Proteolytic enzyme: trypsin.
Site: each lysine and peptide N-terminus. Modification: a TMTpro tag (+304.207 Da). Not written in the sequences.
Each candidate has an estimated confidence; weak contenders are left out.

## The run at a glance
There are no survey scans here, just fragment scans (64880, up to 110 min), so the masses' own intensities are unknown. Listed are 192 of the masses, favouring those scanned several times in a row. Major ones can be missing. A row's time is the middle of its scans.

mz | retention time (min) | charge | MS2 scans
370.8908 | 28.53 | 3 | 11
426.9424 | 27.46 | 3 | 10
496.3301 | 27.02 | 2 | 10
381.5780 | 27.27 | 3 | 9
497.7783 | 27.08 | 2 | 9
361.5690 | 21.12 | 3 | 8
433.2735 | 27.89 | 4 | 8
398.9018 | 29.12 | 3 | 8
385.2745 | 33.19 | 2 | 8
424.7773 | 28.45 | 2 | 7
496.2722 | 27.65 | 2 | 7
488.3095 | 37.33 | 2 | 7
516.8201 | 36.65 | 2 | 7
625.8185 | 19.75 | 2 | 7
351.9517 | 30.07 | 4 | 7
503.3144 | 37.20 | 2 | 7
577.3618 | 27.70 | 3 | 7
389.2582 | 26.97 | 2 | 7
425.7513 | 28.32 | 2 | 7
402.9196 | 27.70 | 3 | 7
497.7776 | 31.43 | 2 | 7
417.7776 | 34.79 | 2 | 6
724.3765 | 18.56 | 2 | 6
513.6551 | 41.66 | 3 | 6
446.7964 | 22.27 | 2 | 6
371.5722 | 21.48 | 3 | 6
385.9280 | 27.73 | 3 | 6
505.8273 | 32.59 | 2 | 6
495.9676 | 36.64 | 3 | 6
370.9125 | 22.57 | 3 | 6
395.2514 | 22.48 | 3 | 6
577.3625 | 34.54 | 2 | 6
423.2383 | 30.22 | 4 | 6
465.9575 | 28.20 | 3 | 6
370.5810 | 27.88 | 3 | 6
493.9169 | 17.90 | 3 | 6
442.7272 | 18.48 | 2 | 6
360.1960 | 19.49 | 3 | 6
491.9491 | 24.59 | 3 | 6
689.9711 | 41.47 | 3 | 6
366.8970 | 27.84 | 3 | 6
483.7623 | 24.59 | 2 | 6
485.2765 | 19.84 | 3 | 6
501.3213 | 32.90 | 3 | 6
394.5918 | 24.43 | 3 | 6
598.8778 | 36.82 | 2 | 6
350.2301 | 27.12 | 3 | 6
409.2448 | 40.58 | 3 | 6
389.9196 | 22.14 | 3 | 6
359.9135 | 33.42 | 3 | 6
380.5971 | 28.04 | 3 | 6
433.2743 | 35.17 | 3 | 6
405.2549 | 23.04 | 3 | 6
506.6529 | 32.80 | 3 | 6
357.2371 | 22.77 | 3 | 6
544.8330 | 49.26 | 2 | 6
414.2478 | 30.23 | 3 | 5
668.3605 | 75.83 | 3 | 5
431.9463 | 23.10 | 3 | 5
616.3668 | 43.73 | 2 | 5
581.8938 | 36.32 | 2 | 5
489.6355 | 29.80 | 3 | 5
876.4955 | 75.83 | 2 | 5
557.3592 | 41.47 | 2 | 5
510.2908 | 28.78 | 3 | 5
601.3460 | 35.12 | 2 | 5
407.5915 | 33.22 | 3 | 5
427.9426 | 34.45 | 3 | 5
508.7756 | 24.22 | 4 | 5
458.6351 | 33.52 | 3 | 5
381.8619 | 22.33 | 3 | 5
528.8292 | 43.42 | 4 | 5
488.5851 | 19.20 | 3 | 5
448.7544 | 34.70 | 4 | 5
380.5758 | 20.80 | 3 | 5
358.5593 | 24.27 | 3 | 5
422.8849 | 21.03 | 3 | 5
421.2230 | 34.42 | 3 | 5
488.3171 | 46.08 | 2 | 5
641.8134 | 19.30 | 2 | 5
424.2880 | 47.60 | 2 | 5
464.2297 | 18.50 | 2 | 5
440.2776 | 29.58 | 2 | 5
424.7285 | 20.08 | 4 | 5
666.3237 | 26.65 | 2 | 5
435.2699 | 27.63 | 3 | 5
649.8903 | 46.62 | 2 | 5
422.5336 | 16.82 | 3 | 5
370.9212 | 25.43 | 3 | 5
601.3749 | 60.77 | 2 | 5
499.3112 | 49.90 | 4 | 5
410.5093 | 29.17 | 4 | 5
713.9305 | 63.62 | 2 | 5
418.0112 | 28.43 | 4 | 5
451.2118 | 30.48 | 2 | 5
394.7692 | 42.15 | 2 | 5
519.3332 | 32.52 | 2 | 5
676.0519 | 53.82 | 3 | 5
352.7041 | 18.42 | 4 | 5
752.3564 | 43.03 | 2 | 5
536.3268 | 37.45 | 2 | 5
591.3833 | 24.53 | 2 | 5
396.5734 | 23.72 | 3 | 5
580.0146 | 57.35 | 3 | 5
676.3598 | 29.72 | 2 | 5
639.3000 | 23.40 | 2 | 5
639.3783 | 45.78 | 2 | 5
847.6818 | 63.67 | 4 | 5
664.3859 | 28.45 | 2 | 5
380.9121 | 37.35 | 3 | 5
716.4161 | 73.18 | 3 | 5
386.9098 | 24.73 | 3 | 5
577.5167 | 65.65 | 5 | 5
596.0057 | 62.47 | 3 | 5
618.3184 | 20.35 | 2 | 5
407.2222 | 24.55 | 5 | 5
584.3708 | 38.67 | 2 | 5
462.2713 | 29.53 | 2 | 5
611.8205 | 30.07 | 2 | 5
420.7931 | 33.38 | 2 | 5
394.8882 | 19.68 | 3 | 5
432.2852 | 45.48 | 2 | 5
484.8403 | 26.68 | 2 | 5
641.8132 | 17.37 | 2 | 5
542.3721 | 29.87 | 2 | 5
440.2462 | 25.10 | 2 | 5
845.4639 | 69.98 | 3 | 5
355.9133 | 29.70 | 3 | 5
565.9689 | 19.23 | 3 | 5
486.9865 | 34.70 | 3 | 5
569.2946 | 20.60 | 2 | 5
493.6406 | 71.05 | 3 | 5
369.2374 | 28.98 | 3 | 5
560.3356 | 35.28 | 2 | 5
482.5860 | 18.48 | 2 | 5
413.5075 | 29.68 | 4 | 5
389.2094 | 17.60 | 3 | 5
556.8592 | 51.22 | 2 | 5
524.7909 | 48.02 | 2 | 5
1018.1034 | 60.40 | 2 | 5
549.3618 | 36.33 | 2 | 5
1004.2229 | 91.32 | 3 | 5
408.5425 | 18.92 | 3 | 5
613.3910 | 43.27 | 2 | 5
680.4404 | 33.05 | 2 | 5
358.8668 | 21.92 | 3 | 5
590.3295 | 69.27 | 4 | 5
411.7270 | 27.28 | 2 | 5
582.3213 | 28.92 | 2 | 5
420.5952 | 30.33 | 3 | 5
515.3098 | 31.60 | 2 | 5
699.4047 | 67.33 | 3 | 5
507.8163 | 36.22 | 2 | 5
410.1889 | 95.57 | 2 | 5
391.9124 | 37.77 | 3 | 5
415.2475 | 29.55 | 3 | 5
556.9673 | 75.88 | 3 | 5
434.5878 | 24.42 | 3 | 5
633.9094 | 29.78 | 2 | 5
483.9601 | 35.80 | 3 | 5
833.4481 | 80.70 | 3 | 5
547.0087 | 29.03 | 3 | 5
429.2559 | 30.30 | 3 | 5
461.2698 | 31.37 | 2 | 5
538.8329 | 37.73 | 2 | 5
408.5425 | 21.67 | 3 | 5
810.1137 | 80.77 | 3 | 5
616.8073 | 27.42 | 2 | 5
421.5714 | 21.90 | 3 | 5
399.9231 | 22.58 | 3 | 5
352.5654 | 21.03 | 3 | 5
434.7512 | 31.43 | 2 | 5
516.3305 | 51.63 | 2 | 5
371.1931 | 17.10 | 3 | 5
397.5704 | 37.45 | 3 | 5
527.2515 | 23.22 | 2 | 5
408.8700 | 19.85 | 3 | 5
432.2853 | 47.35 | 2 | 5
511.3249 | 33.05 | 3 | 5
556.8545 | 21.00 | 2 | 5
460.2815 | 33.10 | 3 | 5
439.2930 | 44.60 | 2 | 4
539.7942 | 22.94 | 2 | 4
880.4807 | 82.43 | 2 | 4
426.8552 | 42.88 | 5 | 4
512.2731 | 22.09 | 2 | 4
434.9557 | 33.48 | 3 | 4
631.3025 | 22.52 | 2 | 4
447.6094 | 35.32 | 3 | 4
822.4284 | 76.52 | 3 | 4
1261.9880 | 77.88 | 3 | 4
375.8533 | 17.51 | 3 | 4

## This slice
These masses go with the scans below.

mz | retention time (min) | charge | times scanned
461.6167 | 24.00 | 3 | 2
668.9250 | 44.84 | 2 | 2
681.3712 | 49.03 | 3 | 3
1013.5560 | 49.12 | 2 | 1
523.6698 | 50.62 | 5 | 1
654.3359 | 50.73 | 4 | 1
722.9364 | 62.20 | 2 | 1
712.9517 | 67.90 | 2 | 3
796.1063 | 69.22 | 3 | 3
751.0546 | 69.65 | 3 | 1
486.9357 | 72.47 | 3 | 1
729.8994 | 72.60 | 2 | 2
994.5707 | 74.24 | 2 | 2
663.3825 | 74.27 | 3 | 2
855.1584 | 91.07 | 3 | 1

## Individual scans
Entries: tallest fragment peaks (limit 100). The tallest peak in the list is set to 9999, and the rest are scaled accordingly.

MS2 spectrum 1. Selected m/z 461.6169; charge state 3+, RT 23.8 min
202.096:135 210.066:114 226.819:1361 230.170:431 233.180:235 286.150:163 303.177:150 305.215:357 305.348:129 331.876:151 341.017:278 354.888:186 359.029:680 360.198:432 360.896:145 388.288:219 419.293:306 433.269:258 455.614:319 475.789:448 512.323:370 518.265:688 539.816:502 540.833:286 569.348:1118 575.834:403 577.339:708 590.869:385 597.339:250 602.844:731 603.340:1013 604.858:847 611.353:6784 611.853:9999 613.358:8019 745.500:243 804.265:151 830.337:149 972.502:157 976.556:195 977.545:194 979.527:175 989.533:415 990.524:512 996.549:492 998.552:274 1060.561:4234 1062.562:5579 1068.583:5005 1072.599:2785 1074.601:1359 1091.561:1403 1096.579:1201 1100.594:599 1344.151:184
Peak annotations: y3-NH3+ (286.150), y3+ (303.177), whole tag (305.215), y4+ (360.198), b1+ (433.269), p-H2O+++ (455.614), y7++ (475.789), b4++ (512.323), y6+ (518.265), b5++ (540.833), b6++ (569.348), b7++ (604.858)
Proposed sequence: QKGTGGAR
P(correct): 0.90

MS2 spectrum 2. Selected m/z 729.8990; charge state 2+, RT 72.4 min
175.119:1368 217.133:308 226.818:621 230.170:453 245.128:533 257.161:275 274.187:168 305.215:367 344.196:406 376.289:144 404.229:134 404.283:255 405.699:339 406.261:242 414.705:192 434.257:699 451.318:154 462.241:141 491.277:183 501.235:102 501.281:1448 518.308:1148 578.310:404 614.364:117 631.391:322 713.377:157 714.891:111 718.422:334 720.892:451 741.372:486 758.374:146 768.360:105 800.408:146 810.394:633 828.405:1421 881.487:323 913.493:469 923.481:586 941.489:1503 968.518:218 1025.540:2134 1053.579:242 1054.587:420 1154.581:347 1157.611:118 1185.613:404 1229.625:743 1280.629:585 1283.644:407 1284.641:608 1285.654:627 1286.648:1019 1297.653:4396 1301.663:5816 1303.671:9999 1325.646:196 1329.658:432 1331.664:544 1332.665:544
Peak annotations: y1+ (175.119), y2-NH3+ (257.161), y2+ (274.187), whole tag (305.215), PFV internal (344.196), y3-NH3+ (404.229), a1+ (406.261), b1+ (434.257), b2+ (491.277), y4-NH3+ (501.281), y4+ (518.308), b3+ (578.310), y5-NH3+ (614.364), y5+ (631.391), a4+ (713.377), y6+ (718.422), p-H2O++ (720.892), b4+ (741.372), a5+ (800.408), b5-H2O+ (810.394), b5+ (828.405), y7+ (881.487), a6+ (913.493), b6-H2O+ (923.481), b6+ (941.489), y8+ (968.518), y9+ (1025.540), a8+ (1157.611), b8+ (1185.613)
Proposed sequence: EGSYSLPFVR
P(correct): 0.99

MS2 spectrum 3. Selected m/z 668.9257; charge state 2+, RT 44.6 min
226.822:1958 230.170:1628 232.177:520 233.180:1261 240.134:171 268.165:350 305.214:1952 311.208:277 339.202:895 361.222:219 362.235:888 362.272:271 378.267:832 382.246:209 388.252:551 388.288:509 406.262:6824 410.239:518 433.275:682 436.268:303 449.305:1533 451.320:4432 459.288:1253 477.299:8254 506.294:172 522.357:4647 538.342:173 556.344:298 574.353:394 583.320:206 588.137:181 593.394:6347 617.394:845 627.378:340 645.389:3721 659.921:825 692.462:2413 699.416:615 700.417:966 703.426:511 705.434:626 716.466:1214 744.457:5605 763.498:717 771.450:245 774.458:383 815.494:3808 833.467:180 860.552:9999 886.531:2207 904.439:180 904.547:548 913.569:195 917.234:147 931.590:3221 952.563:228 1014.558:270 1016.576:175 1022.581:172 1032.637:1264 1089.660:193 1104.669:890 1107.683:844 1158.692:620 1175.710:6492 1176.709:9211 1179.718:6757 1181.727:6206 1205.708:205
Peak annotations: APA internal (240.134), PAV internal (268.165), whole tag (305.214), APAV internal (339.202), a1+ (378.267), b1+ (406.262), PAVAA internal (410.239), a2+ (449.305), y1+ (451.320), b2-H2O+ (459.288), b2+ (477.299), y2+ (522.357), b3-H2O+ (556.344), b3+ (574.353), y3+ (593.394), a4+ (617.394), b4-H2O+ (627.378), b4+ (645.389), p-H2O++ (659.921), y4+ (692.462), a5+ (716.466), b5+ (744.457), y5+ (763.498), b6+ (815.494), y6+ (860.552), b7+ (886.531), y7+ (931.590)
Proposed sequence: TAPAVAAK
P(correct): 0.99

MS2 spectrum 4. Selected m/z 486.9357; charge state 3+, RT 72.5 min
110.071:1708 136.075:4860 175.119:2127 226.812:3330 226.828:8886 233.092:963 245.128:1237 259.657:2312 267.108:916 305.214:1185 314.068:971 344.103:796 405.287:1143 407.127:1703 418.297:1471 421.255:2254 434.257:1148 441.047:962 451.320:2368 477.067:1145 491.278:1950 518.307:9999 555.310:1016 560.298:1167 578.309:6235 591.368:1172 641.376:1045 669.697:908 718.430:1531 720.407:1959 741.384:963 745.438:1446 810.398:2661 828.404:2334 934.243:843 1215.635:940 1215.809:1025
Same neutral mass as scan 2, in a different charge state and at about the same time. Shared peaks include scan 2's b1+, b2+, b3+, b5+, y1+, y4+ and y6+.
Peak annotations: immonium Y (136.075), y1+ (175.119), PF internal (245.128), y4++ (259.657), whole tag (305.214), y3+ (421.255), b1+ (434.257), b2+ (491.278), y4+ (518.307), b3-H2O+ (560.298), b3+ (578.309), y6+ (718.430), b5-H2O+ (810.398), b5+ (828.404)
Proposed sequence: EGSYSLPFVR
P(correct): 0.99

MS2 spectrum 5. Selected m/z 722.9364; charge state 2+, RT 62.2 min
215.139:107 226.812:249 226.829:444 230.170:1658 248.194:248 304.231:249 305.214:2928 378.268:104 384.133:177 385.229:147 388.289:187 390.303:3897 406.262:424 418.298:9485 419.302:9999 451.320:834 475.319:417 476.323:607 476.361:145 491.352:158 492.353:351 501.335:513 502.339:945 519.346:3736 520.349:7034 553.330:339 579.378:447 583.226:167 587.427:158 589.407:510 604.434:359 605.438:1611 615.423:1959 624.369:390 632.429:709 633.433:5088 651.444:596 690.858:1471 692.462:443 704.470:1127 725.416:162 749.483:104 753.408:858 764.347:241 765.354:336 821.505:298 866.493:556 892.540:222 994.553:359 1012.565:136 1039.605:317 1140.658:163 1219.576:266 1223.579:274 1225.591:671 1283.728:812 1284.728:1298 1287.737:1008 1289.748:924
Peak annotations: whole tag (305.214), a1+ (378.268), b1+ (406.262), y1+ (451.320), b2+ (553.330), y2+ (579.378), b3+ (624.369), y3+ (692.462), a4+ (725.416), b4+ (753.408), y4+ (821.505), b5+ (866.493), y5+ (892.540), b6+ (994.553), y6+ (1039.605)
Proposed sequence: TFAELQK
P(correct): 0.90

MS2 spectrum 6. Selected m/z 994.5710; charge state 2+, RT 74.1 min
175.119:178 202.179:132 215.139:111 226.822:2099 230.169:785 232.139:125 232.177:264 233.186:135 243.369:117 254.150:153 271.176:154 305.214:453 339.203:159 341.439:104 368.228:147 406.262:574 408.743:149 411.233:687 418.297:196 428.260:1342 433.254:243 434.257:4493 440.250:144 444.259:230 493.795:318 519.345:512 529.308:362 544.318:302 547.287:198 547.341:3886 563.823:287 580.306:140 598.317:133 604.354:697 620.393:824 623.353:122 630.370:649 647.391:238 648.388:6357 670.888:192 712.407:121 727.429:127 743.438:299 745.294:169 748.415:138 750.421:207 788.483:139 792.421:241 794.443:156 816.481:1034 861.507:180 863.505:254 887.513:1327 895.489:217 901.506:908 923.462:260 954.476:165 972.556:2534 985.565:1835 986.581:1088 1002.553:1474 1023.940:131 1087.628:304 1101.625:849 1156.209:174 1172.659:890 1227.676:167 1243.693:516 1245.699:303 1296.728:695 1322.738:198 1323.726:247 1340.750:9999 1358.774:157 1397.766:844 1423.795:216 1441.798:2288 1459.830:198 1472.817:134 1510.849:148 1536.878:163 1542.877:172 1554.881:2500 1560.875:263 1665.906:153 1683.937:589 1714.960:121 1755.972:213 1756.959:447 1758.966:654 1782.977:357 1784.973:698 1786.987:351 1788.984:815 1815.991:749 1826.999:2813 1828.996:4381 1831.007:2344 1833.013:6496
Peak annotations: y1+ (175.119), LT internal (215.139), y2+ (232.139), PVG internal (254.150), whole tag (305.214), PAAV internal (339.203), a1+ (406.262), y4-NH3+ (411.233), y4+ (428.260), b1+ (434.257), PAAVT internal (440.250), a2+ (519.345), y5+ (529.308), b2+ (547.341), a3+ (620.393), b3+ (648.388), b4-H2O+ (727.429), y7+ (743.438), a5+ (788.483), b5+ (816.481), b6+ (887.513), y9+ (901.506), p-H2O++ (985.565), b7+ (986.581), y10+ (1002.553), b8+ (1087.628), y11+ (1101.625), y12+ (1172.659), y13+ (1243.693), b10+ (1245.699), y14-H2O+ (1322.738), y14-NH3+ (1323.726), y14+ (1340.750), b11+ (1358.774), y15-H2O+ (1423.795), y15+ (1441.798), b12+ (1459.830), y16-H2O+ (1536.878), b13-H2O+ (1542.877), y16+ (1554.881), b13+ (1560.875)
Proposed sequence: ELTPAAVTGTLTTPVGR
P(correct): 0.99

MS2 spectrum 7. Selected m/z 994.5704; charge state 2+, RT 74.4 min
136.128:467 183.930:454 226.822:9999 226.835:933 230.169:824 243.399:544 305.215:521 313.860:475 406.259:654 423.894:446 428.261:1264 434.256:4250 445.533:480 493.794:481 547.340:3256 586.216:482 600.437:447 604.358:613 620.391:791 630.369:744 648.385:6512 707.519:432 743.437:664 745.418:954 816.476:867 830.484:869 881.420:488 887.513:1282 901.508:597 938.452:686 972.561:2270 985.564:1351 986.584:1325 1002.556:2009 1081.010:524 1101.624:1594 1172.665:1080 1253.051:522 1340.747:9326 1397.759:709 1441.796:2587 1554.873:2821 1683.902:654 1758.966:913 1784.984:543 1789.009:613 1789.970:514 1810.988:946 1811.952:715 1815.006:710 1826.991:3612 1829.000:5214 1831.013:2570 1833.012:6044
Same precursor as scan 6 and at about the same time. Shared peaks include that scan's y7+, y9+, y10+, y11+, y12+, y14+, y15+ and y16+.
Peak annotations: whole tag (305.215), a1+ (406.259), y4+ (428.261), b1+ (434.256), b2+ (547.340), a3+ (620.391), b3+ (648.385), y7+ (743.437), b5+ (816.476), b6+ (887.513), y9+ (901.508), p-H2O++ (985.564), b7+ (986.584), y10+ (1002.556), y11+ (1101.624), y12+ (1172.665), y14+ (1340.747), y15+ (1441.796), y16+ (1554.873)
Proposed sequence: ELTPAAVTGTLTTPVGR
P(correct): 0.99

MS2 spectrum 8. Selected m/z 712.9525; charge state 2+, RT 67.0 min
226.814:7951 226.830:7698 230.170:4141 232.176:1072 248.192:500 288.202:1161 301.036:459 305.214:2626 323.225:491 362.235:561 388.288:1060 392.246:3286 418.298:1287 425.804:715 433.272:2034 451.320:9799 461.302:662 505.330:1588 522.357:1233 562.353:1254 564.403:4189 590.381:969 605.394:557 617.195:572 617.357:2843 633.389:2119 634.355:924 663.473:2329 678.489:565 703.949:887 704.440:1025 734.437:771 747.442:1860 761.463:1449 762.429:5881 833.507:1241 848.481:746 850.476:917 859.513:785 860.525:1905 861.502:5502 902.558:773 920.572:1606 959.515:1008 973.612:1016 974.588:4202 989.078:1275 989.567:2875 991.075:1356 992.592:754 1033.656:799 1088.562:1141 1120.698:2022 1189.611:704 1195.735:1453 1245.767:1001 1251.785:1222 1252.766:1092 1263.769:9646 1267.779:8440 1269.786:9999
Peak annotations: whole tag (305.214), b1+ (392.246), y1+ (451.320), b2+ (505.330), y2+ (564.403), a3+ (605.394), b3+ (633.389), y3+ (663.473), p-H2O++ (703.949), p-NH3++ (704.440), a4+ (734.437), b4+ (762.429), a5+ (833.507), b5+ (861.502), y5-H2O+ (902.558), y5+ (920.572), b6+ (974.588), y6+ (1033.656)
Proposed sequence: SLQEVLK
P(correct): 0.99
Looks chimeric with: IKVTEQVDSIEIR [z=3] - y2+ (288.202), y5+ (617.357), y8+ (959.515), y9+ (1088.562), y10+ (1189.611)

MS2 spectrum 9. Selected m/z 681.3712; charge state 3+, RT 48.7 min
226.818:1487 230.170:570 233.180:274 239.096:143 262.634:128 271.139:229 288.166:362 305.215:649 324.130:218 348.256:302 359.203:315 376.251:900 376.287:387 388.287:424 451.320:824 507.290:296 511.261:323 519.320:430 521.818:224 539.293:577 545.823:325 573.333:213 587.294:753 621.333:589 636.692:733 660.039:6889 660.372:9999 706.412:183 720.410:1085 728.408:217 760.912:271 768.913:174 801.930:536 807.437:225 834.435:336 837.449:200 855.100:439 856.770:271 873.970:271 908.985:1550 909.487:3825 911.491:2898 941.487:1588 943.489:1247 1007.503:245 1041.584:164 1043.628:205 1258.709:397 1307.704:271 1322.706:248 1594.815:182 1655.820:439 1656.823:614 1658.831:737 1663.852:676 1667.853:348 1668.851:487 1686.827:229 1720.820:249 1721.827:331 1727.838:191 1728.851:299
Peak annotations: y2-NH3+ (271.139), y2+ (288.166), whole tag (305.215), a1+ (348.256), y3+ (359.203), b1+ (376.251), b2+ (507.290), y5-CH4SO+ (539.293), b3+ (621.333), p-CH4SO+++ (660.039), p-CH4SO+++ isotope (660.372), b5+ (807.437), y9-CH4SO+ (1258.709), y9+ (1322.706)
Proposed sequence: AMNVSEAKPM(+15.99)AP(+15.99)R
P(correct): 0.35

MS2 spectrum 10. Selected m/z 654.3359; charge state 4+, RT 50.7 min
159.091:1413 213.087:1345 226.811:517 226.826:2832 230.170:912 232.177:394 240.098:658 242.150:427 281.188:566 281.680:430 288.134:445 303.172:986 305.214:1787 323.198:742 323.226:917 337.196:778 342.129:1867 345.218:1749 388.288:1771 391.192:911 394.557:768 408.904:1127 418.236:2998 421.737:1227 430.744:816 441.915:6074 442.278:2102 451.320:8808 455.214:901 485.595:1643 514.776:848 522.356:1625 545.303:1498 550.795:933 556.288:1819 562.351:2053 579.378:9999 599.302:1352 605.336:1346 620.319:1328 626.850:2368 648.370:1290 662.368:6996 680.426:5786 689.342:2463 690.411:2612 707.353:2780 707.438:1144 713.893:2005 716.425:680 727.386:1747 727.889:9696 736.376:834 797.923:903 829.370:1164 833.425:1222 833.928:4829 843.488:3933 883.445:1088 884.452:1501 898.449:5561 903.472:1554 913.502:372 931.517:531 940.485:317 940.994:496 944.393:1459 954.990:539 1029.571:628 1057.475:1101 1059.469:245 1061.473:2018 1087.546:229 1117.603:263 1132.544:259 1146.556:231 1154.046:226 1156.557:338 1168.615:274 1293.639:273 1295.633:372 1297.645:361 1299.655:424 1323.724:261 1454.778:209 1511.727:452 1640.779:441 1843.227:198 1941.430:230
Peak annotations: b2++ (303.172), whole tag (305.214), y3+ (391.192), b1+ (442.278), b2+ (605.336), b3+ (736.376), b4+ (883.445), y9+ (1061.473)
Proposed sequence: HYMFHTKPEDLTDSER
P(correct): 0.90

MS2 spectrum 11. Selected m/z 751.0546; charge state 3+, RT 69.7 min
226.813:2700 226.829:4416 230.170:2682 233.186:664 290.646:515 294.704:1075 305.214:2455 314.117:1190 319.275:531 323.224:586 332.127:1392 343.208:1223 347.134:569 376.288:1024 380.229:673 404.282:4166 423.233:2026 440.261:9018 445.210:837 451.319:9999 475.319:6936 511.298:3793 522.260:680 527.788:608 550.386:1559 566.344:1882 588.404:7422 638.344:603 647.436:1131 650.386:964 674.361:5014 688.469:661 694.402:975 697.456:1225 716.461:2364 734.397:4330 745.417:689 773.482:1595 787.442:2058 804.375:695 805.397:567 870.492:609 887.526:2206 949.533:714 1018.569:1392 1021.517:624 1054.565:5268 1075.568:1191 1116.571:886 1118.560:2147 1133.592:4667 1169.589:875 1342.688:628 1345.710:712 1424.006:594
Peak annotations: whole tag (305.214), PSM(+15.99)-H2O internal (314.117), PSM(+15.99) internal (332.127), y3+ (343.208), a1+ (376.288), b1+ (404.282), y4-NH3+ (423.233), y4+ (440.261), PSM(+15.99)L internal (445.210), b2+ (475.319), y5+ (511.298), b3+ (588.404), y6+ (674.361), a4+ (688.469), b4+ (716.461), b5+ (773.482), y7+ (787.442), b6-NH3+ (870.492), b6+ (887.526), b7+ (1018.569), y9+ (1021.517), y10-CH4SO+ (1054.565), b8-NH3+ (1116.571), y10+ (1118.560), b8+ (1133.592), y11-CH4SO+ (1169.589)
Proposed sequence: VALQGNMDPSM(+15.99)LYAPPAR
P(correct): 0.99

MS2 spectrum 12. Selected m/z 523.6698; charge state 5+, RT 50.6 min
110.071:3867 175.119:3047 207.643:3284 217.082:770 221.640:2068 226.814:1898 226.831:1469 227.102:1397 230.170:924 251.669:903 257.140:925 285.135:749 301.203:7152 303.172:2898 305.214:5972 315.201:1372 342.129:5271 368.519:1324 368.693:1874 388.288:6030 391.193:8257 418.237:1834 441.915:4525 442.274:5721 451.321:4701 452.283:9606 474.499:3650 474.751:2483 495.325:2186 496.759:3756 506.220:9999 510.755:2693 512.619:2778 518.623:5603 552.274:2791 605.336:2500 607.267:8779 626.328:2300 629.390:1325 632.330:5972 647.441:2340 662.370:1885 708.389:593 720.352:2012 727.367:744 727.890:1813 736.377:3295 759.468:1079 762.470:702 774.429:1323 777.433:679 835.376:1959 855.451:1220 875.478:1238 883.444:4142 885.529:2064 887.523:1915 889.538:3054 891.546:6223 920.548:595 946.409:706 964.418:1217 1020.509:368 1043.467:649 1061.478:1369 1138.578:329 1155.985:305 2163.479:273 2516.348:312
Same neutral mass as scan 10, at another charge and at about the same time. Recurring here: that scan's b1+, b2+, b2++, b3+, b4+, y3+ and y9+.
Peak annotations: immonium H (110.071), y1+ (175.119), TD internal (217.082), b1++ (221.640), PE internal (227.102), FH-CO internal (257.140), FH internal (285.135), b2++ (303.172), whole tag (305.214), PED internal (342.129), b3++ (368.693), y3+ (391.193), b1+ (442.274), y4+ (506.220), b5++ (510.755), b7+++ (518.623), b6-H2O++ (552.274), b2+ (605.336), y5+ (607.267), b10+++ (632.330), a3+ (708.389), y6+ (720.352), b3+ (736.377), KPED internal (774.429), b7++ (777.433), y7+ (835.376), a4+ (855.451), b4+ (883.444), y8-H2O+ (946.409), y8+ (964.418), b5+ (1020.509), y9-H2O+ (1043.467), y9+ (1061.478)
Proposed sequence: HYMFHTKPEDLTDSER
P(correct): 0.99

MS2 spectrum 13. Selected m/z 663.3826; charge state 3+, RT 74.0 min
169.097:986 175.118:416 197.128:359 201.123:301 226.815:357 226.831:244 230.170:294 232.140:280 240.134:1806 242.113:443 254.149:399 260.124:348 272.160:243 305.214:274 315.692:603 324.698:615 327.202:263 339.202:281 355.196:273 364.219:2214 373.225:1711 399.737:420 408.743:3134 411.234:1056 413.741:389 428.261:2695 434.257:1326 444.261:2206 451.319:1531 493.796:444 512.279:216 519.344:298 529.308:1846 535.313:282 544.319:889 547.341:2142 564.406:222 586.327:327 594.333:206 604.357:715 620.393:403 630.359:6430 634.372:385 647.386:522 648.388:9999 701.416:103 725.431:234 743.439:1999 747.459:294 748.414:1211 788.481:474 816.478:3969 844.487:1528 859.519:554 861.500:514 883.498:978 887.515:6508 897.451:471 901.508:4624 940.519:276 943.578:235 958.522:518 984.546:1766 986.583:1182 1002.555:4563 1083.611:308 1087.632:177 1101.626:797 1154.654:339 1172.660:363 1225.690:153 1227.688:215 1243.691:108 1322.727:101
Same neutral mass as scan 7, at another charge and at about the same time. The peaks in common include scan 7's b6+, b7+, y4+, y7+, y9+, y10+, y11+ and y12+.
Peak annotations: PA internal (169.097), y1+ (175.118), PV internal (197.128), VT internal (201.123), y2+ (232.140), PAA internal (240.134), TGT-H2O internal (242.113), PVG internal (254.149), TGT internal (260.124), AVT internal (272.160), whole tag (305.214), PAAV internal (339.202), TPVG internal (355.196), y4-NH3+ (411.234), y8-H2O++ (413.741), y4+ (428.261), b1+ (434.257), y5-NH3+ (512.279), a2+ (519.344), y5+ (529.308), b2+ (547.341), a3+ (620.393), y6+ (630.359), b3+ (648.388), y7-H2O+ (725.431), y7+ (743.439), a5+ (788.481), b5+ (816.478), y8+ (844.487), a6+ (859.519), y9-H2O+ (883.498), b6+ (887.515), y9+ (901.508), y10-H2O+ (984.546), b7+ (986.583), y10+ (1002.555), y11-H2O+ (1083.611), b8+ (1087.632), y11+ (1101.626), y12-H2O+ (1154.654), y12+ (1172.660), y13-H2O+ (1225.690), b10-H2O+ (1227.688), y13+ (1243.691)
Proposed sequence: ELTPAAVTGTLTTPVGR
P(correct): 0.99

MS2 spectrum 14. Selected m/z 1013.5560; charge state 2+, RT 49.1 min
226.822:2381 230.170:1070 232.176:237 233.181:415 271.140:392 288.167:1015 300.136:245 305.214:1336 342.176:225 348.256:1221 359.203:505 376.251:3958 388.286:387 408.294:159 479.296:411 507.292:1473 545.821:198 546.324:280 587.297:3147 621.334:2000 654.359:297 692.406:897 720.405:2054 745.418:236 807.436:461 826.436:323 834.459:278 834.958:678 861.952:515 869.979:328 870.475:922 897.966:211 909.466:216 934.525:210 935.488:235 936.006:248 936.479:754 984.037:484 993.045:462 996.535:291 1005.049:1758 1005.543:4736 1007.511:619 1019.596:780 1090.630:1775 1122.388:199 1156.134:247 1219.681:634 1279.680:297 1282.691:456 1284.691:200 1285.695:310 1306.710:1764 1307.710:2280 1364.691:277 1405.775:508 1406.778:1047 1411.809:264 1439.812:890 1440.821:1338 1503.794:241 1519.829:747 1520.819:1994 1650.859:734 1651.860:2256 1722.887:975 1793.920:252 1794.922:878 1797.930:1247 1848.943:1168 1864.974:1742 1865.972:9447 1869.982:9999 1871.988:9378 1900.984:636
Peak annotations: y2-NH3+ (271.140), y2+ (288.167), PMA internal (300.136), whole tag (305.214), y3-NH3+ (342.176), a1+ (348.256), y3+ (359.203), b1+ (376.251), a2+ (479.296), b2+ (507.292), y7++ (545.821), y5+ (587.297), b3+ (621.334), a4+ (692.406), b4+ (720.405), b5+ (807.436), b10++ (834.459), b11++ (869.979), b6+ (936.479), p-NH3++ (1005.049), b7+ (1007.511), y6+ (1019.596), y7+ (1090.630), y8+ (1219.681), y9+ (1306.710), y9+ isotope (1307.710), y10+ (1405.775), b8+ (1439.812), b8+ isotope (1440.821), y11+ (1519.829), y12+ (1650.859)
Proposed sequence: AMNVSEAKPMAP(+15.99)R
P(correct): 0.99

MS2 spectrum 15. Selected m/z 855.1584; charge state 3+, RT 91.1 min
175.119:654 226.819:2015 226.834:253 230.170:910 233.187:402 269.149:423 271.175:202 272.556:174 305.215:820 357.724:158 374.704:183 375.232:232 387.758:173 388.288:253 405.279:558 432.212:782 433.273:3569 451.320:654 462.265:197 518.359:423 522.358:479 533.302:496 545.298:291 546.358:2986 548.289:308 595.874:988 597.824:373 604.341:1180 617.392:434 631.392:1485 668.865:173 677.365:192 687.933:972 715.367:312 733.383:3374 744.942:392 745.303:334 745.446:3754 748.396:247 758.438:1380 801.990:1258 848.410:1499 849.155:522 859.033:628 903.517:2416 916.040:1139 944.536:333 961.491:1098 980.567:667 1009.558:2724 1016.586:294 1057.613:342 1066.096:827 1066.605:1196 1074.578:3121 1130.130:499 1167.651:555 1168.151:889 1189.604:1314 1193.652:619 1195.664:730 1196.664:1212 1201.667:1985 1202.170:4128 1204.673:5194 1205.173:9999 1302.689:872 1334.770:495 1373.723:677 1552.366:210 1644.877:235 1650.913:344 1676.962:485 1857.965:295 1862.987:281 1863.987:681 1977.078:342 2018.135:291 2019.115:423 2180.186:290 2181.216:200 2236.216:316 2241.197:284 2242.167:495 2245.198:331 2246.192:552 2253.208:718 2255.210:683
Peak annotations: y1+ (175.119), y2-NH3+ (271.175), whole tag (305.215), y3+ (375.232), a1+ (405.279), b1+ (433.273), y4+ (462.265), a2+ (518.359), y5+ (533.302), b2+ (546.358), b5++ (595.874), y6+ (604.341), b6++ (631.392), b7++ (687.933), y7-H2O+ (715.367), y7+ (733.383), b8++ (745.446), b4+ (758.438), b9++ (801.990), y8+ (848.410), p-H2O+++ (849.155), y14++ (903.517), b11++ (916.040), PDKAID internal (944.536), y9+ (961.491), b12++ (980.567), y16++ (1009.558), y17++ (1066.096), y17++ isotope (1066.605), y10+ (1074.578), b16-NH3++ (1130.130), y11+ (1189.604), y12+ (1302.689), y13+ (1373.723)
Proposed sequence: QLPDKAIDLIDEAASSIR
P(correct): 0.99

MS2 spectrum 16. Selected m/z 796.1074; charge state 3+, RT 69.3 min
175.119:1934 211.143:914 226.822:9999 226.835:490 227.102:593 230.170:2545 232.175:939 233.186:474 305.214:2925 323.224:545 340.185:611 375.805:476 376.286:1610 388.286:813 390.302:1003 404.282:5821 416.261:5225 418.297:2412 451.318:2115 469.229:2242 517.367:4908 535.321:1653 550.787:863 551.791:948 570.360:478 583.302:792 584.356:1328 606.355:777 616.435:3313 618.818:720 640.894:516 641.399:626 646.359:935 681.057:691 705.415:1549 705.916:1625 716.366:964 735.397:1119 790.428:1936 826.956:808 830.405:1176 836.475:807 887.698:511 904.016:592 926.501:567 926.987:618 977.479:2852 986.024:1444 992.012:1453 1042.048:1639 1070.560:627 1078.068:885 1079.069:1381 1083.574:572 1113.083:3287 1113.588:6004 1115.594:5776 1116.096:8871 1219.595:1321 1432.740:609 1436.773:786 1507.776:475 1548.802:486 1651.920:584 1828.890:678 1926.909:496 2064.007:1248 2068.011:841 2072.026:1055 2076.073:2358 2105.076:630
Peak annotations: y1+ (175.119), whole tag (305.214), a1+ (376.286), b1+ (404.282), y3+ (416.261), b2+ (535.321), b5++ (584.356), b3+ (606.355), b6++ (640.894), b6++ isotope (641.399), b7++ (705.415), b7++ isotope (705.916), y6+ (716.366), b4+ (735.397), p-NH3+++ (790.428), b9-H2O++ (826.956), y7+ (830.405), y13++ (926.501), y8+ (977.479), b12++ (986.024), y14++ (992.012), y10+ (1219.595), y11+ (1651.920)
Proposed sequence: VMAEKLEFNGQDLQR
P(correct): 0.99

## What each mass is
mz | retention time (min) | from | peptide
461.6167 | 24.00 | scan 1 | QKGTGGAR
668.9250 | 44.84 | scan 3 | TAPAVAAK
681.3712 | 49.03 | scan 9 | AMNVSEAKPM(+15.99)AP(+15.99)R (only a guess)
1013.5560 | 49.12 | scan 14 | AMNVSEAKPMAP(+15.99)R
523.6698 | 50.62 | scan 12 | HYMFHTKPEDLTDSER
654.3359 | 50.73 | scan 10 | HYMFHTKPEDLTDSER
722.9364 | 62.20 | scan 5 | TFAELQK
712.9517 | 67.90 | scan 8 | SLQEVLK
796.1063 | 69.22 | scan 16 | VMAEKLEFNGQDLQR
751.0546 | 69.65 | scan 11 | VALQGNMDPSM(+15.99)LYAPPAR
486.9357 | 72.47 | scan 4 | EGSYSLPFVR
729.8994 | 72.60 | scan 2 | EGSYSLPFVR
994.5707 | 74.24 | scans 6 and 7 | ELTPAAVTGTLTTPVGR
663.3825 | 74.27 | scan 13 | ELTPAAVTGTLTTPVGR
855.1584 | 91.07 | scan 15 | QLPDKAIDLIDEAASSIR